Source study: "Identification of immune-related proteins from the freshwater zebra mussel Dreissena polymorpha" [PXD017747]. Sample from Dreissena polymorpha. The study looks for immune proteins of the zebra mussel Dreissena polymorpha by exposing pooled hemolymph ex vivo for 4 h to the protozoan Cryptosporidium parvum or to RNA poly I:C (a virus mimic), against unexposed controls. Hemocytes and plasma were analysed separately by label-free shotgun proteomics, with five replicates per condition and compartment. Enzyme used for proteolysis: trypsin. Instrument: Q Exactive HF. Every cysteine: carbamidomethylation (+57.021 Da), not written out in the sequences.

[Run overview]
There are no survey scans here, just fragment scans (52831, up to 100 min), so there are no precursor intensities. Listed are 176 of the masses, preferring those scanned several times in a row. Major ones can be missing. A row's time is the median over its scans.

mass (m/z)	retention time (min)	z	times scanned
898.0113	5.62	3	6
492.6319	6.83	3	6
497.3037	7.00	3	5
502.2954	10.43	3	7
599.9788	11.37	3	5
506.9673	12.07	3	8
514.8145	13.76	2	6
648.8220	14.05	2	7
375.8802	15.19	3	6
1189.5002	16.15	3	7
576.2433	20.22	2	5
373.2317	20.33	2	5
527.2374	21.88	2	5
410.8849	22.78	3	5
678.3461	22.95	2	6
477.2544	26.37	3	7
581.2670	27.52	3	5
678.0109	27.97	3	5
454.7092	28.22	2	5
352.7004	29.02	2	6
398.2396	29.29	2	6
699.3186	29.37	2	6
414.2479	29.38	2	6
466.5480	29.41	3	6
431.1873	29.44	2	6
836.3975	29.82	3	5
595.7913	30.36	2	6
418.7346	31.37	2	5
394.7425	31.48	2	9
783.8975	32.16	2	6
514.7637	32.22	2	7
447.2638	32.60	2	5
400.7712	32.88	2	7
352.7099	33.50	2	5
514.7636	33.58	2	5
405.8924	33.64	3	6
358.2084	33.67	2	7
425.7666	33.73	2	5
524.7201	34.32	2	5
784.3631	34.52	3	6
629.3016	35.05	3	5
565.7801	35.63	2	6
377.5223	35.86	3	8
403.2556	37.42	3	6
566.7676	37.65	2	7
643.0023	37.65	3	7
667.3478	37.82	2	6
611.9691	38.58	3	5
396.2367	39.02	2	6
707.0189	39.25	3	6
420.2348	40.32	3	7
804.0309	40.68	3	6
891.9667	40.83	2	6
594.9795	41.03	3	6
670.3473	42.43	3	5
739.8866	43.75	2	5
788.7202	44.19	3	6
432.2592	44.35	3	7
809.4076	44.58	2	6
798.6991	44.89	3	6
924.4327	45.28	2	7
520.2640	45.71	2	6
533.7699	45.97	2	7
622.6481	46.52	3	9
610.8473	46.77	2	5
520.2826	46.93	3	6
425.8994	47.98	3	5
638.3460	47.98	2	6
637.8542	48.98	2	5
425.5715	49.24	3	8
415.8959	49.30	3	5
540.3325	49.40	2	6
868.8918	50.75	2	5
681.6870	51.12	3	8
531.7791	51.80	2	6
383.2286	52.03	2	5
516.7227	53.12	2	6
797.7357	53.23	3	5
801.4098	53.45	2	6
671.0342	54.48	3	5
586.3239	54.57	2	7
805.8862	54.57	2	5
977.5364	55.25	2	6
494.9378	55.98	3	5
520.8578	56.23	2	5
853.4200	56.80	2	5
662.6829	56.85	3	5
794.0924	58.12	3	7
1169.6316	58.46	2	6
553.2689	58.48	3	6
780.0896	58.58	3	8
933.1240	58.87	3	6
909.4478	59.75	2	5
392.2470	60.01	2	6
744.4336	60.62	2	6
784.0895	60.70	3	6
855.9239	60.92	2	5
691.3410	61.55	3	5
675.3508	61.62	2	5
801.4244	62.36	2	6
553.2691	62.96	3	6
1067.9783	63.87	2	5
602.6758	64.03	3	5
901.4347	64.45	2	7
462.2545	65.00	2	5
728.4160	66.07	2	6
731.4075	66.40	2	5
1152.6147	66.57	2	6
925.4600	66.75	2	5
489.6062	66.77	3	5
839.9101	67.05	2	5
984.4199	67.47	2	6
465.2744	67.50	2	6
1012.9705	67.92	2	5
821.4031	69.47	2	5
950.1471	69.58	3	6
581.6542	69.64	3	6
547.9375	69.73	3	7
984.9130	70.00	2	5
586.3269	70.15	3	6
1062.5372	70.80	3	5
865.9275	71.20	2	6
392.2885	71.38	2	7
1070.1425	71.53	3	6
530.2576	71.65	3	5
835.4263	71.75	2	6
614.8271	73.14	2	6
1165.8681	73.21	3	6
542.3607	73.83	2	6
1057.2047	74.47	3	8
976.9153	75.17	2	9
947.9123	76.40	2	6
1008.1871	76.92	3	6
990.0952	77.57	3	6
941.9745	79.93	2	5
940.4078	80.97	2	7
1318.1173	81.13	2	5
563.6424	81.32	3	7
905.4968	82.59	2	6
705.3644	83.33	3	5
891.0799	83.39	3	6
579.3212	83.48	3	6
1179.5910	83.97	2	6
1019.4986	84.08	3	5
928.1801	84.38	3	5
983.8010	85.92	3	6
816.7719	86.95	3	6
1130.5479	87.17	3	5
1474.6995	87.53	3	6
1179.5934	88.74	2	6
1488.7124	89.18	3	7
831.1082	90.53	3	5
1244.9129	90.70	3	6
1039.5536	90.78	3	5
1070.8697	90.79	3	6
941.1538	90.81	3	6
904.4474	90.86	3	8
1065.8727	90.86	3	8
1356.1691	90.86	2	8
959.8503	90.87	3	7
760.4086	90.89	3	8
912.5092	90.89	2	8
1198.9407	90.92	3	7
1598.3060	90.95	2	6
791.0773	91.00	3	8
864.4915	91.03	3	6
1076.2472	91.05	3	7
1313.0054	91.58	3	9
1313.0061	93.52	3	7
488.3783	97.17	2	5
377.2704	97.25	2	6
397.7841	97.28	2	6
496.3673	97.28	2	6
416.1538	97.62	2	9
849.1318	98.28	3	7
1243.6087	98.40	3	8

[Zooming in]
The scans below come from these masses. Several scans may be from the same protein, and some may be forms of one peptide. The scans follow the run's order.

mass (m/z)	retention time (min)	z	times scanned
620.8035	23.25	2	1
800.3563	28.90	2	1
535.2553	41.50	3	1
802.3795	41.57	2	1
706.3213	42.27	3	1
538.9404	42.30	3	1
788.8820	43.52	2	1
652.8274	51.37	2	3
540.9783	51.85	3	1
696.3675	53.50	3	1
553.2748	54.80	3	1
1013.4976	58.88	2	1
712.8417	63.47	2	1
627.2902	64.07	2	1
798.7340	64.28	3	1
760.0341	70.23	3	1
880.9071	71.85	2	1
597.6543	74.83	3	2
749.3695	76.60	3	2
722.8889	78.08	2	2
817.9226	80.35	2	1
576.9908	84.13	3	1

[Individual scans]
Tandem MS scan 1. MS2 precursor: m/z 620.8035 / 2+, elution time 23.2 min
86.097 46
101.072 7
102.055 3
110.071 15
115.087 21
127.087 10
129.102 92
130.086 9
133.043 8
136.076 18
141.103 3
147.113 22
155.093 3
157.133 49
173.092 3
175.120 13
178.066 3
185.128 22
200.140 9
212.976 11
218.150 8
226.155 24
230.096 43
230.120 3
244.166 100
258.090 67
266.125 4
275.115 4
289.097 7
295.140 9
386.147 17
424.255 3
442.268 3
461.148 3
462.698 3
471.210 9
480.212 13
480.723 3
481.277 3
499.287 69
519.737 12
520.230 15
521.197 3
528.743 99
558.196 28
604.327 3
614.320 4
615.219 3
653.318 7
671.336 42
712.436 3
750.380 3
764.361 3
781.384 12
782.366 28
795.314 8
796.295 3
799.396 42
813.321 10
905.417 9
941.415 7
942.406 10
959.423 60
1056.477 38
Plausible peptides:
  LAPCQGDGPTPK 99%
Source protein: Cathepsin B-like cysteine proteinase (DPMN_021154, A0A9D4SAV5)
Labelled peaks:
86.097 46 L/I immonium
101.072 7 Q immonium
102.055 3 unknown
110.071 15 unknown
115.087 21 unknown
127.087 10 unknown
129.102 92 y1-H2O
130.086 9 y1-NH3
133.043 8 C(cam) immonium
136.076 18 unknown
141.103 3 unknown
147.113 22 y1
155.093 3 unknown
157.133 49 a2
173.092 3 unknown
175.120 13 unknown
178.066 3 unknown
185.128 22 b2
200.140 9 unknown
212.976 11 unknown
218.150 8 unknown
226.155 24 y2-H2O
230.096 43 int(PC-CO)
230.120 3 unknown
244.166 100 y2
258.090 67 int(PC)
266.125 4 unknown
275.115 4 unknown
289.097 7 int(CQ)
295.140 9 unknown
386.147 17 int(PCQ)
424.255 3 y4-H2O
442.268 3 y4
461.148 3 int(CQGD)
462.698 3 unknown
471.210 9 y9-H2O²⁺
480.212 13 y9²⁺
480.723 3 unknown
481.277 3 y5-H2O
499.287 69 y5
519.737 12 y10-H2O²⁺
520.230 15 y10-NH3²⁺
521.197 3 unknown
528.743 99 y10²⁺
558.196 28 int(PCQGD)
604.327 3 unknown
614.320 4 y6
615.219 3 int(PCQGDG)
653.318 7 unknown
671.336 42 y7
712.436 3 unknown
750.380 3 unknown
764.361 3 unknown
781.384 12 y8-H2O
782.366 28 y8-NH3
795.314 8 unknown
796.295 3 unknown
799.396 42 y8
813.321 10 unknown
905.417 9 unknown
941.415 7 y9-H2O
942.406 10 y9-NH3
959.423 60 y9
1056.477 38 y10

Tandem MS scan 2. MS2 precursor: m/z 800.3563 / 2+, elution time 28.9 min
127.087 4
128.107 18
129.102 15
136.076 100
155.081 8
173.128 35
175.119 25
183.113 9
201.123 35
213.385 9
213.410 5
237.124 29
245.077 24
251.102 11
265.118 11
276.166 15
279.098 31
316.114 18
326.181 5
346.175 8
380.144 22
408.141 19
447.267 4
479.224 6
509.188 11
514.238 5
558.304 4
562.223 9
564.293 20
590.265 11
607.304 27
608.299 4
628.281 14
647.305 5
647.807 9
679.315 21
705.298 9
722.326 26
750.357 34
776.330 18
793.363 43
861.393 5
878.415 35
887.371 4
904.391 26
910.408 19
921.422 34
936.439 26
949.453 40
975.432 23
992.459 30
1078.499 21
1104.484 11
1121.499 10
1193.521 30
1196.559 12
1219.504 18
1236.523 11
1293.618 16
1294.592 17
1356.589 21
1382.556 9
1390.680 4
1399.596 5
Plausible peptides: none found

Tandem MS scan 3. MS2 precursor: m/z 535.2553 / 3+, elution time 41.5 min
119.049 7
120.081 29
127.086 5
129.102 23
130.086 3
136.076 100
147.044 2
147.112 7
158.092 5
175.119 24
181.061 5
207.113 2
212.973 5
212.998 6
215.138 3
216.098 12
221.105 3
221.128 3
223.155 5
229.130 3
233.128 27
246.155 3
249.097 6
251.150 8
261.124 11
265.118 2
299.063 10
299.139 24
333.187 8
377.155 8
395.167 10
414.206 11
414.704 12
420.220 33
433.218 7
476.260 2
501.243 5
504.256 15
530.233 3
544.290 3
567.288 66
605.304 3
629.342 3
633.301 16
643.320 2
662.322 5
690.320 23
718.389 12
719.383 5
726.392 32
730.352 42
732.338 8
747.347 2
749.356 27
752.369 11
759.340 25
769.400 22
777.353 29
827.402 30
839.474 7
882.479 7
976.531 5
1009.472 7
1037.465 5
Plausible peptides:
  RFEAEGSPYFSSAR 99%
Source protein: methylcrotonoyl-CoA carboxylase (DPMN_115868, A0A9D4QTR7)
Labelled peaks:
119.049 7 unknown
120.081 29 F immonium
127.086 5 unknown
129.102 23 unknown
130.086 3 unknown
136.076 100 Y immonium
147.044 2 unknown
147.112 7 unknown
158.092 5 y1-NH3
175.119 24 y1
181.061 5 unknown
207.113 2 unknown
212.973 5 unknown
212.998 6 unknown
215.138 3 unknown
216.098 12 unknown
221.105 3 unknown
221.128 3 unknown
223.155 5 unknown
229.130 3 y2-NH3
233.128 27 int(PY-CO)
246.155 3 y2
249.097 6 unknown
251.150 8 unknown
261.124 11 int(PY)
265.118 2 unknown
299.063 10 unknown
299.139 24 unknown
333.187 8 y3
377.155 8 unknown
395.167 10 unknown
414.206 11 y7²⁺
414.704 12 unknown
420.220 33 y4
433.218 7 b3
476.260 2 a4
501.243 5 unknown
504.256 15 b4
530.233 3 unknown
544.290 3 unknown
567.288 66 y5
605.304 3 a5
629.342 3 unknown
633.301 16 b5
643.320 2 unknown
662.322 5 a6
690.320 23 b6
718.389 12 unknown
719.383 5 unknown
726.392 32 unknown
730.352 42 y6
732.338 8 unknown
747.347 2 unknown
749.356 27 a7
752.369 11 unknown
759.340 25 b7-H2O
769.400 22 unknown
777.353 29 b7
827.402 30 y7
839.474 7 unknown
882.479 7 unknown
976.531 5 unknown
1009.472 7 a9
1037.465 5 b9

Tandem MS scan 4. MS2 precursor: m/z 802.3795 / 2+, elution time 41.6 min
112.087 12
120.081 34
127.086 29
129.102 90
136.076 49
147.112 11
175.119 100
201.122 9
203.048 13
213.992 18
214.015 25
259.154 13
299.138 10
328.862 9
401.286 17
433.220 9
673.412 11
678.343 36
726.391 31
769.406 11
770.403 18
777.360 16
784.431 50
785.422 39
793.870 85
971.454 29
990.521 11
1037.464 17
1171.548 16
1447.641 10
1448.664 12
Same neutral mass as scan 3, in a different charge state and at about the same time. Recurring here: scan 3's b3, b7, b9 and y1.
Plausible peptides:
  RFEAEGSPYFSSAR 90%
Source protein: methylcrotonoyl-CoA carboxylase (DPMN_115868, A0A9D4QTR7)
Labelled peaks:
112.087 12 R-NH3 immonium
120.081 34 F immonium
127.086 29 unknown
129.102 90 unknown
136.076 49 Y immonium
147.112 11 unknown
175.119 100 y1
201.122 9 unknown
203.048 13 unknown
213.992 18 unknown
214.015 25 unknown
259.154 13 unknown
299.138 10 unknown
328.862 9 unknown
401.286 17 unknown
433.220 9 b3
673.412 11 unknown
678.343 36 unknown
726.391 31 unknown
769.406 11 unknown
770.403 18 unknown
777.360 16 b7
784.431 50 unknown
785.422 39 unknown
793.870 85 parent-NH3²⁺
971.454 29 y9
990.521 11 unknown
1037.464 17 b9
1171.548 16 y11
1447.641 10 y13
1448.664 12 unknown

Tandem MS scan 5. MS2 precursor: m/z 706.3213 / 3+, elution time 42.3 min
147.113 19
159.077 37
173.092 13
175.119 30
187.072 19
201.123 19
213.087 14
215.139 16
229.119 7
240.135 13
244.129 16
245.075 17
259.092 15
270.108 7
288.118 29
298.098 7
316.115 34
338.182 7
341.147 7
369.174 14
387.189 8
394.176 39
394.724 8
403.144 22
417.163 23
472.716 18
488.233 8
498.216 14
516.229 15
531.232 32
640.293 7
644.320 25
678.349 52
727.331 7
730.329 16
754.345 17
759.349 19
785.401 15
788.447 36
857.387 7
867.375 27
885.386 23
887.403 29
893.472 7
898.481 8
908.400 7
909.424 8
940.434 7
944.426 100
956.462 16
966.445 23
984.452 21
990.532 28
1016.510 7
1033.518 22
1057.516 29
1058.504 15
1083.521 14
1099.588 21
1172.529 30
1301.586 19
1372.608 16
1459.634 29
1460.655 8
Plausible peptides:
  AATGEEVSAEDLGGADLHCSK 99%
Source protein: methylcrotonoyl-CoA carboxylase (DPMN_115868, A0A9D4QTR7)
Labelled peaks:
147.113 19 y1
159.077 37 unknown
173.092 13 unknown
175.119 30 unknown
187.072 19 unknown
201.123 19 unknown
213.087 14 unknown
215.139 16 unknown
229.119 7 unknown
240.135 13 unknown
244.129 16 b3
245.075 17 unknown
259.092 15 unknown
270.108 7 int(TGE-H2O)
288.118 29 int(TGE)
298.098 7 unknown
316.115 34 int(GEE)
338.182 7 unknown
341.147 7 unknown
369.174 14 unknown
387.189 8 int(EVSA)
394.176 39 y3
394.724 8 unknown
403.144 22 int(SAED)
417.163 23 int(TGEE)
472.716 18 y9²⁺
488.233 8 unknown
498.216 14 int(LHCS)
516.229 15 unknown
531.232 32 y4
640.293 7 b7-H2O
644.320 25 y5
678.349 52 unknown
727.331 7 b8-H2O
730.329 16 y14²⁺
754.345 17 unknown
759.349 19 y6
785.401 15 unknown
788.447 36 unknown
857.387 7 unknown
867.375 27 unknown
885.386 23 unknown
887.403 29 y8
893.472 7 unknown
898.481 8 unknown
908.400 7 unknown
909.424 8 unknown
940.434 7 unknown
944.426 100 y9
956.462 16 unknown
966.445 23 unknown
984.452 21 unknown
990.532 28 unknown
1016.510 7 unknown
1033.518 22 unknown
1057.516 29 y10
1058.504 15 unknown
1083.521 14 unknown
1099.588 21 unknown
1172.529 30 y11
1301.586 19 y12
1372.608 16 y13
1459.634 29 y14
1460.655 8 unknown

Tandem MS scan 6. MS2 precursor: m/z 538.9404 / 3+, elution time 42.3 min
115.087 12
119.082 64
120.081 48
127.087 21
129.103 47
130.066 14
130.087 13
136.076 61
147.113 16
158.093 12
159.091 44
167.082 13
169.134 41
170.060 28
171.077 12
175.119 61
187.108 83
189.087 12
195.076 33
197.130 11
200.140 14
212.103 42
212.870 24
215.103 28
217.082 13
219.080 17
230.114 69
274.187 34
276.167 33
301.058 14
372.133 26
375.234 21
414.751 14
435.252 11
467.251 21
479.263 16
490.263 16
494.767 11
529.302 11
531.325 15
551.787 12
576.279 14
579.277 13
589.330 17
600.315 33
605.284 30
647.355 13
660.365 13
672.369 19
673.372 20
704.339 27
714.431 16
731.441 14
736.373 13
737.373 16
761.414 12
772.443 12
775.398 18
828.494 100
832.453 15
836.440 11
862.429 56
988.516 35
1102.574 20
Plausible peptides:
  TQWPNCPSIKEVR 99%
Source protein: Cathepsin B-like cysteine proteinase (DPMN_021154, A0A9D4SAV5)
Labelled peaks:
115.087 12 unknown
119.082 64 unknown
120.081 48 unknown
127.087 21 unknown
129.103 47 unknown
130.066 14 unknown
130.087 13 unknown
136.076 61 unknown
147.113 16 unknown
158.093 12 y1-NH3
159.091 44 W immonium
167.082 13 unknown
169.134 41 unknown
170.060 28 unknown
171.077 12 unknown
175.119 61 y1
187.108 83 unknown
189.087 12 unknown
195.076 33 unknown
197.130 11 unknown
200.140 14 unknown
212.103 42 b2-H2O
212.870 24 unknown
215.103 28 unknown
217.082 13 unknown
219.080 17 unknown
230.114 69 b2
274.187 34 y2
276.167 33 unknown
301.058 14 unknown
372.133 26 int(PNC)
375.234 21 unknown
414.751 14 y7²⁺
435.252 11 unknown
467.251 21 unknown
479.263 16 unknown
490.263 16 unknown
494.767 11 y8²⁺
529.302 11 unknown
531.325 15 y4
551.787 12 y9²⁺
576.279 14 unknown
579.277 13 unknown
589.330 17 unknown
600.315 33 y10²⁺
605.284 30 unknown
647.355 13 unknown
660.365 13 unknown
672.369 19 unknown
673.372 20 unknown
704.339 27 unknown
714.431 16 unknown
731.441 14 y6
736.373 13 unknown
737.373 16 unknown
761.414 12 unknown
772.443 12 unknown
775.398 18 unknown
828.494 100 y7
832.453 15 unknown
836.440 11 unknown
862.429 56 unknown
988.516 35 y8
1102.574 20 y9

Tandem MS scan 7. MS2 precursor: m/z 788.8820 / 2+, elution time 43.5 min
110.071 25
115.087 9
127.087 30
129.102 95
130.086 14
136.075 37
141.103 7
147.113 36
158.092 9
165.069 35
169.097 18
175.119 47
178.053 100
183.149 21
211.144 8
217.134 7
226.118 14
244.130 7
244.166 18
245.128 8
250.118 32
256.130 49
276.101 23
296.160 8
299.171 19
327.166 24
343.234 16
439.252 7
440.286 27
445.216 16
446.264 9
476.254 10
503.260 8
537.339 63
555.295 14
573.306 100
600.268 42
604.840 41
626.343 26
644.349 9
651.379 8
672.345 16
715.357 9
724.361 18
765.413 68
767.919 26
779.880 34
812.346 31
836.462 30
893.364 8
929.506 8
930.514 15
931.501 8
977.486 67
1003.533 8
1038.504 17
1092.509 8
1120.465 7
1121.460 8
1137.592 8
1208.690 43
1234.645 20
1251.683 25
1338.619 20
Plausible peptides:
  EAQRDPDFCIVAR 90%
Source protein: phosphoenolpyruvate mutase (DPMN_014775, A0A9D4N7Y8)
Labelled peaks:
110.071 25 unknown
115.087 9 unknown
127.087 30 unknown
129.102 95 unknown
130.086 14 unknown
136.075 37 unknown
141.103 7 unknown
147.113 36 unknown
158.092 9 y1-NH3
165.069 35 unknown
169.097 18 unknown
175.119 47 y1
178.053 100 unknown
183.149 21 unknown
211.144 8 unknown
217.134 7 unknown
226.118 14 unknown
244.130 7 unknown
244.166 18 unknown
245.128 8 unknown
250.118 32 unknown
256.130 49 unknown
276.101 23 unknown
296.160 8 unknown
299.171 19 unknown
327.166 24 unknown
343.234 16 unknown
439.252 7 unknown
440.286 27 unknown
445.216 16 unknown
446.264 9 unknown
476.254 10 unknown
503.260 8 unknown
537.339 63 unknown
555.295 14 unknown
573.306 100 unknown
600.268 42 b5
604.840 41 unknown
626.343 26 unknown
644.349 9 unknown
651.379 8 unknown
672.345 16 unknown
715.357 9 y12-H2O²⁺
724.361 18 y12²⁺
765.413 68 y6
767.919 26 unknown
779.880 34 parent-H2O²⁺
812.346 31 b7
836.462 30 unknown
893.364 8 unknown
929.506 8 unknown
930.514 15 unknown
931.501 8 unknown
977.486 67 y8
1003.533 8 unknown
1038.504 17 unknown
1092.509 8 y9
1120.465 7 unknown
1121.460 8 unknown
1137.592 8 unknown
1208.690 43 unknown
1234.645 20 unknown
1251.683 25 unknown
1338.619 20 unknown

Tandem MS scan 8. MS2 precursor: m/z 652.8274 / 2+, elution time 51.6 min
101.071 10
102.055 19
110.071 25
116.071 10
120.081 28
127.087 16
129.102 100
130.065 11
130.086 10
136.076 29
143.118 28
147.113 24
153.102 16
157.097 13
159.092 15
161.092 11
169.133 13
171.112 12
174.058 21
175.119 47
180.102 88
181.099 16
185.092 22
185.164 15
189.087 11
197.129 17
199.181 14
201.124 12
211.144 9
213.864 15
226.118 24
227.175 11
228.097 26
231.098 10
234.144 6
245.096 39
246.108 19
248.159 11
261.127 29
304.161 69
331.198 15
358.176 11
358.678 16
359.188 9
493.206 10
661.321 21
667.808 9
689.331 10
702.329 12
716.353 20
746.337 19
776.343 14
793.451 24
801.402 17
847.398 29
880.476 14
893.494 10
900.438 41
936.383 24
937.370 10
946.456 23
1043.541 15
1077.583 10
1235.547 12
Plausible peptides:
  TSGIVTGGPWDSK 99%
Source protein: Cathepsin B-like cysteine proteinase (DPMN_021154, A0A9D4SAV5)
Labelled peaks:
101.071 10 unknown
102.055 19 unknown
110.071 25 unknown
116.071 10 unknown
120.081 28 unknown
127.087 16 unknown
129.102 100 y1-H2O
130.065 11 unknown
130.086 10 y1-NH3
136.076 29 unknown
143.118 28 unknown
147.113 24 y1
153.102 16 unknown
157.097 13 unknown
159.092 15 W immonium
161.092 11 a2
169.133 13 unknown
171.112 12 unknown
174.058 21 unknown
175.119 47 unknown
180.102 88 unknown
181.099 16 unknown
185.092 22 unknown
185.164 15 unknown
189.087 11 b2
197.129 17 unknown
199.181 14 unknown
201.124 12 unknown
211.144 9 unknown
213.864 15 unknown
226.118 24 unknown
227.175 11 unknown
228.097 26 b3-H2O
231.098 10 unknown
234.144 6 y2
245.096 39 unknown
246.108 19 b3
248.159 11 unknown
261.127 29 unknown
304.161 69 unknown
331.198 15 a4
358.176 11 unknown
358.678 16 unknown
359.188 9 b4
493.206 10 unknown
661.321 21 unknown
667.808 9 unknown
689.331 10 y6
702.329 12 unknown
716.353 20 unknown
746.337 19 y7
776.343 14 unknown
793.451 24 unknown
801.402 17 unknown
847.398 29 y8
880.476 14 unknown
893.494 10 unknown
900.438 41 unknown
936.383 24 unknown
937.370 10 unknown
946.456 23 y9
1043.541 15 unknown
1077.583 10 unknown
1235.547 12 unknown

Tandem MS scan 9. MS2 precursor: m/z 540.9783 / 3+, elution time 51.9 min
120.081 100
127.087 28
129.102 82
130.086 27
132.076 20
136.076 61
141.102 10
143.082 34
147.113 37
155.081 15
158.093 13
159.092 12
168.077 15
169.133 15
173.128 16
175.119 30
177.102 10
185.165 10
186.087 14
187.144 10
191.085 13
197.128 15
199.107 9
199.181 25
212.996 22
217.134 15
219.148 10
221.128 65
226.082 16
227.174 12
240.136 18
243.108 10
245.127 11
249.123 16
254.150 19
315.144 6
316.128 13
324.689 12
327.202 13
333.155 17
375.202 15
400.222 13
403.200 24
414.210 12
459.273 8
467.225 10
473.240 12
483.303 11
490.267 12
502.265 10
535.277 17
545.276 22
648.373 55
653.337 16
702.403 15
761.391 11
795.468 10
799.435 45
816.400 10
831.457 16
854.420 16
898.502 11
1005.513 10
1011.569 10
Plausible peptides:
  NQGPVIIVPTKYYK selected as M+1 90%
Source protein: phosphoenolpyruvate mutase (DPMN_014775, A0A9D4N7Y8)
Labelled peaks:
120.081 100 unknown
127.087 28 unknown
129.102 82 y1-H2O
130.086 27 y1-NH3
132.076 20 unknown
136.076 61 Y immonium
141.102 10 unknown
143.082 34 unknown
147.113 37 y1
155.081 15 unknown
158.093 13 unknown
159.092 12 unknown
168.077 15 unknown
169.133 15 unknown
173.128 16 unknown
175.119 30 unknown
177.102 10 unknown
185.165 10 unknown
186.087 14 unknown
187.144 10 unknown
191.085 13 unknown
197.128 15 unknown
199.107 9 unknown
199.181 25 unknown
212.996 22 unknown
217.134 15 unknown
219.148 10 unknown
221.128 65 unknown
226.082 16 b2-NH3
227.174 12 unknown
240.136 18 unknown
243.108 10 b2
245.127 11 unknown
249.123 16 unknown
254.150 19 unknown
315.144 6 unknown
316.128 13 unknown
324.689 12 unknown
327.202 13 unknown
333.155 17 unknown
375.202 15 unknown
400.222 13 y6²⁺
403.200 24 unknown
414.210 12 unknown
459.273 8 unknown
467.225 10 unknown
473.240 12 y3
483.303 11 unknown
490.267 12 unknown
502.265 10 unknown
535.277 17 unknown
545.276 22 unknown
648.373 55 unknown
653.337 16 unknown
702.403 15 unknown
761.391 11 unknown
795.468 10 unknown
799.435 45 y6
816.400 10 unknown
831.457 16 unknown
854.420 16 unknown
898.502 11 y7
1005.513 10 unknown
1011.569 10 unknown

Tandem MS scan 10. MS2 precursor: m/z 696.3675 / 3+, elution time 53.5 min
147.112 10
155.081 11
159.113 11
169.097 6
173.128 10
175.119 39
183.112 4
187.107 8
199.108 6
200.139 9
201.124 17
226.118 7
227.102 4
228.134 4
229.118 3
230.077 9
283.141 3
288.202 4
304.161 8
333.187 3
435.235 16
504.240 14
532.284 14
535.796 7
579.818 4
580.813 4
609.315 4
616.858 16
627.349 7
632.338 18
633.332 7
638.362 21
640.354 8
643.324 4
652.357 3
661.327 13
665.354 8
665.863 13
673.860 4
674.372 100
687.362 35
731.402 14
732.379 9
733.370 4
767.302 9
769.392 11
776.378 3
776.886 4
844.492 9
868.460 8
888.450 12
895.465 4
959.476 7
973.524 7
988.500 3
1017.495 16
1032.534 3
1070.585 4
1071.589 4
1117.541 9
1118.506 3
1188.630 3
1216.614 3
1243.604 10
Plausible peptides:
  EVFRLQDEPELVKAEER 99%
Source protein: phosphoenolpyruvate mutase (DPMN_014775, A0A9D4N7Y8)
Labelled peaks:
147.112 10 unknown
155.081 11 unknown
159.113 11 unknown
169.097 6 unknown
173.128 10 unknown
175.119 39 y1
183.112 4 unknown
187.107 8 unknown
199.108 6 unknown
200.139 9 unknown
201.124 17 a2
226.118 7 unknown
227.102 4 unknown
228.134 4 unknown
229.118 3 b2
230.077 9 unknown
283.141 3 unknown
288.202 4 unknown
304.161 8 y2
333.187 3 unknown
435.235 16 unknown
504.240 14 y4
532.284 14 b4
535.796 7 y9²⁺
579.818 4 unknown
580.813 4 unknown
609.315 4 unknown
616.858 16 unknown
627.349 7 b5-H2O
632.338 18 y5
633.332 7 unknown
638.362 21 unknown
640.354 8 unknown
643.324 4 unknown
652.357 3 unknown
661.327 13 unknown
665.354 8 unknown
665.863 13 unknown
673.860 4 unknown
674.372 100 unknown
687.362 35 unknown
731.402 14 y6
732.379 9 unknown
733.370 4 unknown
767.302 9 unknown
769.392 11 y13-H2O²⁺
776.378 3 unknown
776.886 4 unknown
844.492 9 y7
868.460 8 unknown
888.450 12 b7
895.465 4 unknown
959.476 7 unknown
973.524 7 y8
988.500 3 unknown
1017.495 16 b8
1032.534 3 unknown
1070.585 4 y9
1071.589 4 y9 M+1
1117.541 9 unknown
1118.506 3 unknown
1188.630 3 unknown
1216.614 3 unknown
1243.604 10 b10

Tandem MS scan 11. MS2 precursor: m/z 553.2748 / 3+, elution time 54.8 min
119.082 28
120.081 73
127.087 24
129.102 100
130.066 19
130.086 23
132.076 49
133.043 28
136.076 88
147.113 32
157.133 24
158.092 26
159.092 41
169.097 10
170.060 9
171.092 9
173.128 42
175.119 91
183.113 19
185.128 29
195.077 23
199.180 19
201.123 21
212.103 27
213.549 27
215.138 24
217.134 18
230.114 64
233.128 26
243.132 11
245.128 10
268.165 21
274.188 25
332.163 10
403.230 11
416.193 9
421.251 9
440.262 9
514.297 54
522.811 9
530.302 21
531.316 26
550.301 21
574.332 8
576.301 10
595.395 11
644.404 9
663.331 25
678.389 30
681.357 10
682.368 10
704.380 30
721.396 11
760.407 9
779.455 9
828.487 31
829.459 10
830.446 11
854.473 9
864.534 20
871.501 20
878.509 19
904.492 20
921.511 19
Compared with scan 6, the neutral mass is about 43.00 Da heavier. The peaks in common include scan 6's b2, y1 and y2. Shifted by that mass: scan 6's y4 to 574.332, y7 to 871.501.
Plausible peptides:
  TQWPNCPSIK[Carbamyl]EVR 85%
Source protein: Cathepsin B-like cysteine proteinase (DPMN_021154, A0A9D4SAV5)
Labelled peaks:
119.082 28 unknown
120.081 73 unknown
127.087 24 unknown
129.102 100 unknown
130.066 19 unknown
130.086 23 unknown
132.076 49 unknown
133.043 28 C(cam) immonium
136.076 88 unknown
147.113 32 unknown
157.133 24 unknown
158.092 26 y1-NH3
159.092 41 W immonium
169.097 10 unknown
170.060 9 unknown
171.092 9 unknown
173.128 42 unknown
175.119 91 y1
183.113 19 unknown
185.128 29 unknown
195.077 23 unknown
199.180 19 unknown
201.123 21 unknown
212.103 27 b2-H2O
213.549 27 unknown
215.138 24 unknown
217.134 18 unknown
230.114 64 b2
233.128 26 unknown
243.132 11 unknown
245.128 10 unknown
268.165 21 unknown
274.188 25 y2
332.163 10 unknown
403.230 11 y3
416.193 9 b3
421.251 9 unknown
440.262 9 unknown
514.297 54 unknown
522.811 9 unknown
530.302 21 unknown
531.316 26 unknown
550.301 21 unknown
574.332 8 y4
576.301 10 unknown
595.395 11 unknown
644.404 9 unknown
663.331 25 unknown
678.389 30 unknown
681.357 10 unknown
682.368 10 unknown
704.380 30 unknown
721.396 11 unknown
760.407 9 unknown
779.455 9 unknown
828.487 31 unknown
829.459 10 unknown
830.446 11 unknown
854.473 9 y7-NH3
864.534 20 unknown
871.501 20 y7
878.509 19 unknown
904.492 20 unknown
921.511 19 unknown

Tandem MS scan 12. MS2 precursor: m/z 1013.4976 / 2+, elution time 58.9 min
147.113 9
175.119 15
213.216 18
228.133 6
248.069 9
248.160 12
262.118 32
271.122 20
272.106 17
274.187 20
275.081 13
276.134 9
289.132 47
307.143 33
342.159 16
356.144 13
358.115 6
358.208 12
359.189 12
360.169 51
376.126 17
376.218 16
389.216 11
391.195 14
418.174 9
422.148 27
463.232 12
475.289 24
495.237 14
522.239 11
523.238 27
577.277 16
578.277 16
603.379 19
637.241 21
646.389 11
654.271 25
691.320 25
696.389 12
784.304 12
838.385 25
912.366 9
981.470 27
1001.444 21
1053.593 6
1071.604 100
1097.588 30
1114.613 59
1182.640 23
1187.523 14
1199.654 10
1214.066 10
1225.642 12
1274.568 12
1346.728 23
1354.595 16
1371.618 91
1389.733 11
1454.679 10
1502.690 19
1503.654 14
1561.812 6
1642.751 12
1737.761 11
Plausible peptides: no peptide assigned

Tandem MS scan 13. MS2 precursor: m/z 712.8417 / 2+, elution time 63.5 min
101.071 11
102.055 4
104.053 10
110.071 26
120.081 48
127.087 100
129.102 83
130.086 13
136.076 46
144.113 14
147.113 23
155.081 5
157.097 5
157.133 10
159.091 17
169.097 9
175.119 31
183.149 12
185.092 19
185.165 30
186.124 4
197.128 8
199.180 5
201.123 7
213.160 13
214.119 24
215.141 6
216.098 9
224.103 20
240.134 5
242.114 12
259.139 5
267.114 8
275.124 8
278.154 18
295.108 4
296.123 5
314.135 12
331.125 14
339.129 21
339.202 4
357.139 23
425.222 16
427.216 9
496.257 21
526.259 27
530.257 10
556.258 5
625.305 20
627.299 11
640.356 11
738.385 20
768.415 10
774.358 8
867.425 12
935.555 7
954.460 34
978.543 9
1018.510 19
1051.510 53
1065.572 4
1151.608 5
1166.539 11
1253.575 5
Plausible peptides:
  K[Carbamyl]SDPSEIEAFMK 80%
  [Carbamyl]-KSDPSEIEAFMK 10%
Too few site-determining ions to place the modification firmly.
Source protein: phosphoenolpyruvate mutase (DPMN_014775, A0A9D4N7Y8)
Labelled peaks (best match):
101.071 11 unknown
102.055 4 E immonium
104.053 10 M immonium
110.071 26 unknown
120.081 48 F immonium
127.087 100 unknown
129.102 83 y1-H2O
130.086 13 y1-NH3
136.076 46 unknown
144.113 14 a1
147.113 23 y1
155.081 5 unknown
157.097 5 unknown
157.133 10 unknown
159.091 17 unknown
169.097 9 unknown
175.119 31 unknown
183.149 12 unknown
185.092 19 unknown
185.165 30 unknown
186.124 4 unknown
197.128 8 unknown
199.180 5 unknown
201.123 7 unknown
213.160 13 unknown
214.119 24 unknown
215.141 6 unknown
216.098 9 unknown
224.103 20 unknown
240.134 5 unknown
242.114 12 b2-NH3
259.139 5 b2
267.114 8 unknown
275.124 8 unknown
278.154 18 y2
295.108 4 unknown
296.123 5 int(PSE-H2O)
314.135 12 int(PSE)
331.125 14 unknown
339.129 21 unknown
339.202 4 unknown
357.139 23 b3-NH3
425.222 16 y3
427.216 9 int(PSEI)
496.257 21 y4
526.259 27 y9²⁺
530.257 10 unknown
556.258 5 int(PSEIE)
625.305 20 y5
627.299 11 y11²⁺
640.356 11 unknown
738.385 20 y6
768.415 10 unknown
774.358 8 unknown
867.425 12 y7
935.555 7 unknown
954.460 34 y8
978.543 9 unknown
1018.510 19 unknown
1051.510 53 y9
1065.572 4 unknown
1151.608 5 unknown
1166.539 11 y10
1253.575 5 y11

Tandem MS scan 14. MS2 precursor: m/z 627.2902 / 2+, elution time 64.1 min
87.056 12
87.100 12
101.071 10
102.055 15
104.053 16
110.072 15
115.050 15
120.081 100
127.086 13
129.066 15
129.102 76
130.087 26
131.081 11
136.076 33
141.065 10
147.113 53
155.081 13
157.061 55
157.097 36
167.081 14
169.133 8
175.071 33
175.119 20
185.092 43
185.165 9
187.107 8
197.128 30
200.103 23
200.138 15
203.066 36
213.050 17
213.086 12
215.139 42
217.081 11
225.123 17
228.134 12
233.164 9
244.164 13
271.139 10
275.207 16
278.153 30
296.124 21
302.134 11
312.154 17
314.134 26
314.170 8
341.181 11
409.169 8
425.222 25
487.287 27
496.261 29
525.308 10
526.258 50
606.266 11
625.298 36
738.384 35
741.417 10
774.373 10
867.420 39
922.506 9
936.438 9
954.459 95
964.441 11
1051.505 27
Plausible peptides:
  SDPSEIEAFMK 99%
Source protein: phosphoenolpyruvate mutase (DPMN_014775, A0A9D4N7Y8)
Labelled peaks:
87.056 12 unknown
87.100 12 unknown
101.071 10 unknown
102.055 15 E immonium
104.053 16 M immonium
110.072 15 unknown
115.050 15 unknown
120.081 100 F immonium
127.086 13 unknown
129.066 15 unknown
129.102 76 y1-H2O
130.087 26 y1-NH3
131.081 11 unknown
136.076 33 unknown
141.065 10 unknown
147.113 53 y1
155.081 13 unknown
157.061 55 unknown
157.097 36 int(PS-CO)
167.081 14 int(PS-H2O)
169.133 8 unknown
175.071 33 a2
175.119 20 unknown
185.092 43 int(PS)
185.165 9 unknown
187.107 8 unknown
197.128 30 unknown
200.103 23 unknown
200.138 15 unknown
203.066 36 b2
213.050 17 unknown
213.086 12 int(DP)
215.139 42 unknown
217.081 11 int(SE)
225.123 17 unknown
228.134 12 unknown
233.164 9 unknown
244.164 13 unknown
271.139 10 unknown
275.207 16 unknown
278.153 30 y2
296.124 21 int(PSE-H2O)
302.134 11 unknown
312.154 17 unknown
314.134 26 int(PSE)
314.170 8 int(IEA)
341.181 11 unknown
409.169 8 unknown
425.222 25 y3
487.287 27 unknown
496.261 29 y4
525.308 10 unknown
526.258 50 y9²⁺
606.266 11 unknown
625.298 36 y5
738.384 35 y6
741.417 10 unknown
774.373 10 unknown
867.420 39 y7
922.506 9 unknown
936.438 9 y8-H2O
954.459 95 y8
964.441 11 unknown
1051.505 27 y9

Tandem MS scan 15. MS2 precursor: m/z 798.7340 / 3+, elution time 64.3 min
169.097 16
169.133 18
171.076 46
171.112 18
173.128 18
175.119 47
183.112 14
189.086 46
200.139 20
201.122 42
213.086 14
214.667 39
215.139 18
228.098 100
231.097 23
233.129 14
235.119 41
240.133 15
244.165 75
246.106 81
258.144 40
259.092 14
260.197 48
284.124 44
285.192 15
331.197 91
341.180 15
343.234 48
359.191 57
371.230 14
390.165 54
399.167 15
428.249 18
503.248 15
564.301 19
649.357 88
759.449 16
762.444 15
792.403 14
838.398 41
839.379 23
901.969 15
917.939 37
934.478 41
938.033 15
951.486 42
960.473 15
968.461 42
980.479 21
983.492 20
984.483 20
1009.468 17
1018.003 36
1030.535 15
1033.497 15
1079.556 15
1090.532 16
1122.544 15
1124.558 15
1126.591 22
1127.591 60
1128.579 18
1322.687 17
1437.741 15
Plausible peptides:
  TSGIVTGGPWDSKQGCLPYEIK selected as M+1 90%
Source protein: Cathepsin B-like cysteine proteinase (DPMN_021154, A0A9D4SAV5)
Labelled peaks:
169.097 16 unknown
169.133 18 unknown
171.076 46 b2-H2O
171.112 18 unknown
173.128 18 unknown
175.119 47 unknown
183.112 14 unknown
189.086 46 b2
200.139 20 unknown
201.122 42 unknown
213.086 14 unknown
214.667 39 unknown
215.139 18 unknown
228.098 100 b3-H2O
231.097 23 unknown
233.129 14 unknown
235.119 41 unknown
240.133 15 int(SGI-H2O)
244.165 75 unknown
246.106 81 b3
258.144 40 int(SGI)
259.092 14 unknown
260.197 48 y2
284.124 44 unknown
285.192 15 unknown
331.197 91 a4
341.180 15 b4-H2O
343.234 48 unknown
359.191 57 b4
371.230 14 y3-H2O
390.165 54 int(PYE)
399.167 15 int(PWD)
428.249 18 unknown
503.248 15 int(LPYE)
564.301 19 unknown
649.357 88 y5
759.449 16 unknown
762.444 15 y6
792.403 14 parent-H2O³⁺
838.398 41 unknown
839.379 23 unknown
901.969 15 unknown
917.939 37 y16²⁺
934.478 41 unknown
938.033 15 unknown
951.486 42 unknown
960.473 15 unknown
968.461 42 y17²⁺
980.479 21 unknown
983.492 20 unknown
984.483 20 unknown
1009.468 17 unknown
1018.003 36 y18²⁺
1030.535 15 unknown
1033.497 15 unknown
1079.556 15 unknown
1090.532 16 y9-NH3
1122.544 15 unknown
1124.558 15 unknown
1126.591 22 unknown
1127.591 60 unknown
1128.579 18 unknown
1322.687 17 y11
1437.741 15 unknown

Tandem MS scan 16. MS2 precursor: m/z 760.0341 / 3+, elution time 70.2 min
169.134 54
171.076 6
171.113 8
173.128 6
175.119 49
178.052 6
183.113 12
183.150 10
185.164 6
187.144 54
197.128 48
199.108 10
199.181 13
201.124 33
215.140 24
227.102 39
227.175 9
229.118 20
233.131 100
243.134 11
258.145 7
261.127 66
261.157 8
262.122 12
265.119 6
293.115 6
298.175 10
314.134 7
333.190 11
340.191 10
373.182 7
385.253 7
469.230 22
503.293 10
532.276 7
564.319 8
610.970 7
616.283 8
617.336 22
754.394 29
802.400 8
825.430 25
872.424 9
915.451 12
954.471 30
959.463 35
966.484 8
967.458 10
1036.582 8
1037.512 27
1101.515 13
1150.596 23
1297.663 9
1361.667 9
Plausible peptides:
  M[Oxidation]LTSPELEFIM[Oxidation]EAHNGISAR 99%
Source protein: phosphoenolpyruvate mutase (DPMN_014775, A0A9D4N7Y8)
Labelled peaks:
169.134 54 unknown
171.076 6 unknown
171.113 8 unknown
173.128 6 unknown
175.119 49 y1
178.052 6 unknown
183.113 12 unknown
183.150 10 unknown
185.164 6 unknown
187.144 54 unknown
197.128 48 b2-CH4SO
199.108 10 unknown
199.181 13 unknown
201.124 33 unknown
215.140 24 unknown
227.102 39 unknown
227.175 9 unknown
229.118 20 unknown
233.131 100 a2
243.134 11 unknown
258.145 7 int(GIS)
261.127 66 b2
261.157 8 unknown
262.122 12 unknown
265.119 6 unknown
293.115 6 unknown
298.175 10 b3-CH4SO
314.134 7 int(SPE)
333.190 11 y3
340.191 10 unknown
373.182 7 unknown
385.253 7 unknown
469.230 22 y9-NH3²⁺
503.293 10 y5
532.276 7 unknown
564.319 8 unknown
610.970 7 unknown
616.283 8 unknown
617.336 22 y6
754.394 29 y7
802.400 8 y14²⁺
825.430 25 y8
872.424 9 unknown
915.451 12 y16²⁺
954.471 30 y9
959.463 35 unknown
966.484 8 unknown
967.458 10 unknown
1036.582 8 unknown
1037.512 27 y10-CH4SO
1101.515 13 y10
1150.596 23 y11-CH4SO
1297.663 9 y12-CH4SO
1361.667 9 y12

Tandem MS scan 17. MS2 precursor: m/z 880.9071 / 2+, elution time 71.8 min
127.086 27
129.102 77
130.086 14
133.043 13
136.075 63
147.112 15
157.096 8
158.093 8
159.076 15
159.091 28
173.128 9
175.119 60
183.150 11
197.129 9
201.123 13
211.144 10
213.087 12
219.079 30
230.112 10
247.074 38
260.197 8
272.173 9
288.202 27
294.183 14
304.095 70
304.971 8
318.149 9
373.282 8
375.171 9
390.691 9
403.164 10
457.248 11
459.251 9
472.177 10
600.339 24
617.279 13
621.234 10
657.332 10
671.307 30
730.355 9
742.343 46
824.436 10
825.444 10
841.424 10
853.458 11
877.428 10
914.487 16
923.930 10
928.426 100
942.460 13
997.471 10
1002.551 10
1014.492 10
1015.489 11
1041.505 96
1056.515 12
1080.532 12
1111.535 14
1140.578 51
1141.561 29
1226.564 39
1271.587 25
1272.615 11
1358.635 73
Plausible peptides:
  DMGVSMVIWANHNMR 99%
Source protein: phosphoenolpyruvate mutase (DPMN_014775, A0A9D4N7Y8)
Labelled peaks:
127.086 27 unknown
129.102 77 int(GV-CO)
130.086 14 unknown
133.043 13 unknown
136.075 63 unknown
147.112 15 unknown
157.096 8 int(GV)
158.093 8 y1-NH3
159.076 15 unknown
159.091 28 W immonium
173.128 9 unknown
175.119 60 y1
183.150 11 unknown
197.129 9 unknown
201.123 13 unknown
211.144 10 unknown
213.087 12 unknown
219.079 30 a2
230.112 10 unknown
247.074 38 b2
260.197 8 unknown
272.173 9 unknown
288.202 27 unknown
294.183 14 unknown
304.095 70 b3
304.971 8 unknown
318.149 9 int(VSM)
373.282 8 unknown
375.171 9 a4
390.691 9 unknown
403.164 10 b4
457.248 11 unknown
459.251 9 unknown
472.177 10 b5-H2O
600.339 24 unknown
617.279 13 unknown
621.234 10 b6
657.332 10 unknown
671.307 30 y5
730.355 9 unknown
742.343 46 y6
824.436 10 unknown
825.444 10 unknown
841.424 10 unknown
853.458 11 unknown
877.428 10 unknown
914.487 16 unknown
923.930 10 unknown
928.426 100 y7
942.460 13 unknown
997.471 10 unknown
1002.551 10 unknown
1014.492 10 unknown
1015.489 11 unknown
1041.505 96 y8
1056.515 12 unknown
1080.532 12 unknown
1111.535 14 unknown
1140.578 51 y9
1141.561 29 unknown
1226.564 39 unknown
1271.587 25 unknown
1272.615 11 unknown
1358.635 73 y11

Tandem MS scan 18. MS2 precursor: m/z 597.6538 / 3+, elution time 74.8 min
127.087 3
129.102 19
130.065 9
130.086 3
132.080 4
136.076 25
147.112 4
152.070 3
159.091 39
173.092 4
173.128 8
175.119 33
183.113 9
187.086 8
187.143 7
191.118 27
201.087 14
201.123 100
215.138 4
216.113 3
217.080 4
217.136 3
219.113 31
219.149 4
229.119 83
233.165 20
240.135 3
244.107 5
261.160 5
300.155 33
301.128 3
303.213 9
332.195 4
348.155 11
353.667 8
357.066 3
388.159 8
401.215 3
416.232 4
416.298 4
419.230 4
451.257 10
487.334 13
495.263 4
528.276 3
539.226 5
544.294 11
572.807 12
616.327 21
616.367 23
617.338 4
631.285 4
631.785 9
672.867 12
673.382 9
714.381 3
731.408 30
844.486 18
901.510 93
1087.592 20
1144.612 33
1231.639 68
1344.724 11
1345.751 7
Plausible peptides:
  VEAFISGWGLDEALKR 99%
Source protein: phosphoenolpyruvate mutase (DPMN_014775, A0A9D4N7Y8)
Labelled peaks:
127.087 3 unknown
129.102 19 unknown
130.065 9 unknown
130.086 3 unknown
132.080 4 unknown
136.076 25 unknown
147.112 4 unknown
152.070 3 unknown
159.091 39 W immonium
173.092 4 int(EA-CO)
173.128 8 unknown
175.119 33 y1
183.113 9 unknown
187.086 8 unknown
187.143 7 unknown
191.118 27 int(AF-CO)
201.087 14 int(EA)
201.123 100 a2
215.138 4 unknown
216.113 3 int(GW-CO)
217.080 4 unknown
217.136 3 unknown
219.113 31 int(AF)
219.149 4 unknown
229.119 83 b2
233.165 20 int(FI-CO)
240.135 3 unknown
244.107 5 int(GW)
261.160 5 int(FI)
300.155 33 b3
301.128 3 int(GWG)
303.213 9 y2
332.195 4 int(AFI)
348.155 11 int(EAF)
353.667 8 unknown
357.066 3 unknown
388.159 8 int(SGWG)
401.215 3 unknown
416.232 4 unknown
416.298 4 y3
419.230 4 int(AFIS)
451.257 10 y8²⁺
487.334 13 y4
495.263 4 unknown
528.276 3 unknown
539.226 5 unknown
544.294 11 y9²⁺
572.807 12 y10²⁺
616.327 21 y11²⁺
616.367 23 y5
617.338 4 unknown
631.285 4 unknown
631.785 9 unknown
672.867 12 y12²⁺
673.382 9 unknown
714.381 3 y6-NH3
731.408 30 y6
844.486 18 y7
901.510 93 y8
1087.592 20 y9
1144.612 33 y10
1231.639 68 y11
1344.724 11 y12
1345.751 7 unknown

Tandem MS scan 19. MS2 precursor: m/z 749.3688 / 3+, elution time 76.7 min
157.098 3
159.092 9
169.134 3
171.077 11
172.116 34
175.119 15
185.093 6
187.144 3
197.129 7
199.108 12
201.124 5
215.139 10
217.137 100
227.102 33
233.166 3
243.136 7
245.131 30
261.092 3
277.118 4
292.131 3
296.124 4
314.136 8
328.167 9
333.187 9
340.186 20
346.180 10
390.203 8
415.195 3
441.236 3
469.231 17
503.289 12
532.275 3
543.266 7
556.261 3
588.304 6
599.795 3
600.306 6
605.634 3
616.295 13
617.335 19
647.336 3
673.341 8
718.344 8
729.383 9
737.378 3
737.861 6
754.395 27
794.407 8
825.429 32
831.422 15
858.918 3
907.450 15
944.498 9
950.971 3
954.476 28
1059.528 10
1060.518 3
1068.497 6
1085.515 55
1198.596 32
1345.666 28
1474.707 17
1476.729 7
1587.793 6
Relative to scan 16, this peptide measures about 32.00 Da lighter. The peaks in common include scan 16's y1, y3, y5, y6, y7, y8 and y9.
Plausible peptides:
  MLTSPELEFIMEAHNGISAR 99%
Source protein: phosphoenolpyruvate mutase (DPMN_014775, A0A9D4N7Y8)
Labelled peaks:
157.098 3 int(SP-CO)
159.092 9 unknown
169.134 3 unknown
171.077 11 unknown
172.116 34 unknown
175.119 15 y1
185.093 6 int(SP)
187.144 3 int(LT-CO)
197.129 7 int(LT-H2O)
199.108 12 int(PE-CO)
201.124 5 int(IS)
215.139 10 int(LT)
217.137 100 a2
227.102 33 int(PE)
233.166 3 unknown
243.136 7 int(EL)
245.131 30 b2
261.092 3 int(ME)
277.118 4 int(EF)
292.131 3 unknown
296.124 4 int(SPE-H2O)
314.136 8 int(SPE)
328.167 9 b3-H2O
333.187 9 y3
340.186 20 int(PEL)
346.180 10 b3
390.203 8 int(LEF)
415.195 3 b4-H2O
441.236 3 unknown
469.231 17 y9-NH3²⁺
503.289 12 y5
532.275 3 unknown
543.266 7 y10²⁺
556.261 3 unknown
588.304 6 unknown
599.795 3 y11²⁺
600.306 6 y6-NH3
605.634 3 unknown
616.295 13 int(PELEF)
617.335 19 y6
647.336 3 unknown
673.341 8 y12²⁺
718.344 8 unknown
729.383 9 int(PELEFI)
737.378 3 y7-NH3
737.861 6 y13²⁺
754.395 27 y7
794.407 8 y14²⁺
825.429 32 y8
831.422 15 unknown
858.918 3 y15²⁺
907.450 15 y16²⁺
944.498 9 unknown
950.971 3 y17²⁺
954.476 28 y9
1059.528 10 unknown
1060.518 3 unknown
1068.497 6 y10-NH3
1085.515 55 y10
1198.596 32 y11
1345.666 28 y12
1474.707 17 y13
1476.729 7 unknown
1587.793 6 y14

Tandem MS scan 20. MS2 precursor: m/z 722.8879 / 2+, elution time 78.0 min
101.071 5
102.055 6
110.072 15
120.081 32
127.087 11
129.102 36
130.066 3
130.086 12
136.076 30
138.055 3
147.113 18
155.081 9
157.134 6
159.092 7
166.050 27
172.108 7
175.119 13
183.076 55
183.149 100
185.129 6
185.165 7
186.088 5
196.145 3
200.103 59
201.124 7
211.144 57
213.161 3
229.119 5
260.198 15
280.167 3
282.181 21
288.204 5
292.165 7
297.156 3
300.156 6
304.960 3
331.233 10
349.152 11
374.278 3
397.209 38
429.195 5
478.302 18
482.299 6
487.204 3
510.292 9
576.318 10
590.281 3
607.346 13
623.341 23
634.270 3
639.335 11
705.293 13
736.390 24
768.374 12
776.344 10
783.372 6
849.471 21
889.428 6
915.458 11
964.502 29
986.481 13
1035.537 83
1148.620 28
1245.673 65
Plausible peptides:
  AQPLADIEEFALK 99%
Source protein: phosphoenolpyruvate mutase (DPMN_014775, A0A9D4N7Y8)
Labelled peaks:
101.071 5 Q immonium
102.055 6 E immonium
110.072 15 unknown
120.081 32 F immonium
127.087 11 unknown
129.102 36 y1-H2O
130.066 3 unknown
130.086 12 y1-NH3
136.076 30 unknown
138.055 3 unknown
147.113 18 y1
155.081 9 unknown
157.134 6 int(LA-CO)
159.092 7 unknown
166.050 27 unknown
172.108 7 a2
175.119 13 unknown
183.076 55 b2-NH3
183.149 100 int(PL-CO)
185.129 6 int(LA)
185.165 7 unknown
186.088 5 unknown
196.145 3 unknown
200.103 59 b2
201.124 7 int(DI-CO)
211.144 57 int(PL)
213.161 3 unknown
229.119 5 int(DI)
260.198 15 y2
280.167 3 unknown
282.181 21 int(PLA)
288.204 5 unknown
292.165 7 unknown
297.156 3 b3
300.156 6 int(LAD)
304.960 3 unknown
331.233 10 y3
349.152 11 unknown
374.278 3 unknown
397.209 38 int(PLAD)
429.195 5 int(ADIE)
478.302 18 y4
482.299 6 unknown
487.204 3 int(DIEE)
510.292 9 int(PLADI)
576.318 10 unknown
590.281 3 unknown
607.346 13 y5
623.341 23 y11²⁺
634.270 3 unknown
639.335 11 int(PLADIE)
705.293 13 unknown
736.390 24 y6
768.374 12 unknown
776.344 10 unknown
783.372 6 unknown
849.471 21 y7
889.428 6 unknown
915.458 11 unknown
964.502 29 y8
986.481 13 unknown
1035.537 83 y9
1148.620 28 y10
1245.673 65 y11

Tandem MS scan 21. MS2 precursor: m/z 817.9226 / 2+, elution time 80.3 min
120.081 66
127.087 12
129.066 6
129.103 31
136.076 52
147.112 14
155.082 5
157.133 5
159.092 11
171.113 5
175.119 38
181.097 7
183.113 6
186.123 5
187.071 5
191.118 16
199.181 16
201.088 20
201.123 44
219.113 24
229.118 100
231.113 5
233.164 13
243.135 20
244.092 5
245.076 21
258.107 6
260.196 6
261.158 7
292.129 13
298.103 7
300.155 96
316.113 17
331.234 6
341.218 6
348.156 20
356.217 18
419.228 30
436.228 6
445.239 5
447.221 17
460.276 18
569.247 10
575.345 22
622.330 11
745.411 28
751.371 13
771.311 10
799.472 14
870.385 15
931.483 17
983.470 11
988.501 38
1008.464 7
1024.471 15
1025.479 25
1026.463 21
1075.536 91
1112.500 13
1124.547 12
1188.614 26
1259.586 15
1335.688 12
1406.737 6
Compared with scan 18, this peptide measures about 156.11 Da lighter. Recurring here: that scan's b2 and b3. Shifted by that mass: scan 18's y3 to 260.196 (y2 here), y4 to 331.234 (y3 here), y8 to 745.411 (y7 here), y9 to 931.483 (y8 here), y10 to 988.501 (y9 here).
Plausible peptides:
  VEAFISGWGLDEALK 99%
Source protein: phosphoenolpyruvate mutase (DPMN_014775, A0A9D4N7Y8)
Labelled peaks:
120.081 66 F immonium
127.087 12 unknown
129.066 6 unknown
129.103 31 y1-H2O
136.076 52 unknown
147.112 14 y1
155.082 5 unknown
157.133 5 unknown
159.092 11 W immonium
171.113 5 int(GL)
175.119 38 unknown
181.097 7 unknown
183.113 6 unknown
186.123 5 unknown
187.071 5 unknown
191.118 16 int(AF-CO)
199.181 16 unknown
201.088 20 unknown
201.123 44 a2
219.113 24 int(AF)
229.118 100 b2
231.113 5 unknown
233.164 13 int(FI-CO)
243.135 20 unknown
244.092 5 unknown
245.076 21 int(DE)
258.107 6 unknown
260.196 6 y2
261.158 7 int(FI)
292.129 13 unknown
298.103 7 unknown
300.155 96 b3
316.113 17 unknown
331.234 6 y3
341.218 6 unknown
348.156 20 int(EAF)
356.217 18 unknown
419.228 30 a4
436.228 6 unknown
445.239 5 unknown
447.221 17 b4
460.276 18 y4
569.247 10 unknown
575.345 22 unknown
622.330 11 unknown
745.411 28 y7
751.371 13 unknown
771.311 10 unknown
799.472 14 unknown
870.385 15 unknown
931.483 17 y8
983.470 11 unknown
988.501 38 y9
1008.464 7 unknown
1024.471 15 unknown
1025.479 25 unknown
1026.463 21 unknown
1075.536 91 y10
1112.500 13 unknown
1124.547 12 unknown
1188.614 26 y11
1259.586 15 unknown
1335.688 12 y12
1406.737 6 y13
Likely co-fragmented peptide: EADELFAAGEYQVGTDESVFNR (3+, m/z 816.37): y1 175.119, b2 201.088, b3 316.113, y3 436.228, y5 622.330, y6 751.371, y9 1024.471

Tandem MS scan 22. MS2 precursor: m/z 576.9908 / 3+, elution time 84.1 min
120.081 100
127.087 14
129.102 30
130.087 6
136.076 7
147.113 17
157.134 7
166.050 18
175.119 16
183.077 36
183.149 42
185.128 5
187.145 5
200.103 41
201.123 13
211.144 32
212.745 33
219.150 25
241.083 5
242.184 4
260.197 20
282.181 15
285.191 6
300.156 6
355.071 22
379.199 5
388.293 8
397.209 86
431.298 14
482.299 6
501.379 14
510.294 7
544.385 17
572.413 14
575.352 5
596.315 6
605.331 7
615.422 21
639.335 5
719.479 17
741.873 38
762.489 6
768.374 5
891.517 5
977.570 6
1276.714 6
Against scan 20, this peptide measures about 284.19 Da heavier. Shared peaks include that scan's b2, y1 and y2. Shifted by that mass: scan 20's y3 to 615.422 (y5 here), y4 to 762.489 (y6 here), y5 to 891.517 (y7 here).
Plausible peptides:
  AQPLADIEEFALK[Carbamyl]IK 80%
Source protein: phosphoenolpyruvate mutase (DPMN_014775, A0A9D4N7Y8), if the peptide is right
Labelled peaks:
120.081 100 F immonium
127.087 14 unknown
129.102 30 y1-H2O
130.087 6 y1-NH3
136.076 7 unknown
147.113 17 y1
157.134 7 unknown
166.050 18 unknown
175.119 16 unknown
183.077 36 b2-NH3
183.149 42 unknown
185.128 5 unknown
187.145 5 unknown
200.103 41 b2
201.123 13 unknown
211.144 32 unknown
212.745 33 unknown
219.150 25 unknown
241.083 5 unknown
242.184 4 unknown
260.197 20 y2
282.181 15 int(PLA)
285.191 6 unknown
300.156 6 int(LAD)
355.071 22 unknown
379.199 5 unknown
388.293 8 unknown
397.209 86 int(PLAD)
431.298 14 y3
482.299 6 unknown
501.379 14 unknown
510.294 7 int(PLADI)
544.385 17 y4
572.413 14 unknown
575.352 5 unknown
596.315 6 b6
605.331 7 unknown
615.422 21 y5
639.335 5 int(PLADIE)
719.479 17 unknown
741.873 38 unknown
762.489 6 y6
768.374 5 unknown
891.517 5 y7
977.570 6 unknown
1276.714 6 unknown

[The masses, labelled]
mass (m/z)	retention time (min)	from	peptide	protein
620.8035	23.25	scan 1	LAPCQGDGPTPK	Cathepsin B-like cysteine proteinase (A0A9D4SAV5)
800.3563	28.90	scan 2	no label	-
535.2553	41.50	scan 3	RFEAEGSPYFSSAR	methylcrotonoyl-CoA carboxylase (A0A9D4QTR7)
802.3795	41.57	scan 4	RFEAEGSPYFSSAR	methylcrotonoyl-CoA carboxylase (A0A9D4QTR7)
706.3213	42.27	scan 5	AATGEEVSAEDLGGADLHCSK	methylcrotonoyl-CoA carboxylase (A0A9D4QTR7)
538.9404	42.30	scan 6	TQWPNCPSIKEVR	Cathepsin B-like cysteine proteinase (A0A9D4SAV5)
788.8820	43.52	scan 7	EAQRDPDFCIVAR	phosphoenolpyruvate mutase (A0A9D4N7Y8)
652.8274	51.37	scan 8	TSGIVTGGPWDSK	Cathepsin B-like cysteine proteinase (A0A9D4SAV5)
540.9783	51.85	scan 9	NQGPVIIVPTKYYK selected as M+1	phosphoenolpyruvate mutase (A0A9D4N7Y8)
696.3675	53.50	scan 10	EVFRLQDEPELVKAEER	phosphoenolpyruvate mutase (A0A9D4N7Y8)
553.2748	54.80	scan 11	TQWPNCPSIK[Carbamyl]EVR	Cathepsin B-like cysteine proteinase (A0A9D4SAV5)
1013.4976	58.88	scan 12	no label	-
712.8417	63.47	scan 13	K[Carbamyl]SDPSEIEAFMK (site uncertain)	phosphoenolpyruvate mutase (A0A9D4N7Y8)
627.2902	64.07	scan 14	SDPSEIEAFMK	phosphoenolpyruvate mutase (A0A9D4N7Y8)
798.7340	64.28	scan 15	TSGIVTGGPWDSKQGCLPYEIK selected as M+1	Cathepsin B-like cysteine proteinase (A0A9D4SAV5)
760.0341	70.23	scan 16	M[Oxidation]LTSPELEFIM[Oxidation]EAHNGISAR	phosphoenolpyruvate mutase (A0A9D4N7Y8)
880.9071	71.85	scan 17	DMGVSMVIWANHNMR	phosphoenolpyruvate mutase (A0A9D4N7Y8)
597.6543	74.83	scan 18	VEAFISGWGLDEALKR	phosphoenolpyruvate mutase (A0A9D4N7Y8)
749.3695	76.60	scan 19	MLTSPELEFIMEAHNGISAR	phosphoenolpyruvate mutase (A0A9D4N7Y8)
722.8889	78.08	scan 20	AQPLADIEEFALK	phosphoenolpyruvate mutase (A0A9D4N7Y8)
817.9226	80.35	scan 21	VEAFISGWGLDEALK	phosphoenolpyruvate mutase (A0A9D4N7Y8)
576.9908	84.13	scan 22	AQPLADIEEFALK[Carbamyl]IK (uncertain)	phosphoenolpyruvate mutase (A0A9D4N7Y8), if the peptide is right

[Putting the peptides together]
- Scans 1, 6, 8, 11 and 15: 4 peptides of Cathepsin B-like cysteine proteinase (DPMN_021154, A0A9D4SAV5). These scans cover residues 93-105, 168-189 and 199-210 of its 336 residues.
- Scans 3, 4 and 5: 2 peptides of methylcrotonoyl-CoA carboxylase (DPMN_115868, A0A9D4QTR7). These scans cover residues 237-257 and 500-513 of its 551 residues.
- Scans 7, 9, 10, 13, 14, 16, 17, 18, 19, 20 and 21: 10 peptides of phosphoenolpyruvate mutase (DPMN_014775, A0A9D4N7Y8). These scans cover residues 57-76, 172-184, 190-218, 236-247, 251-264, 272-286 and 317-333 of its 338 residues. Scan 22 may belong here too.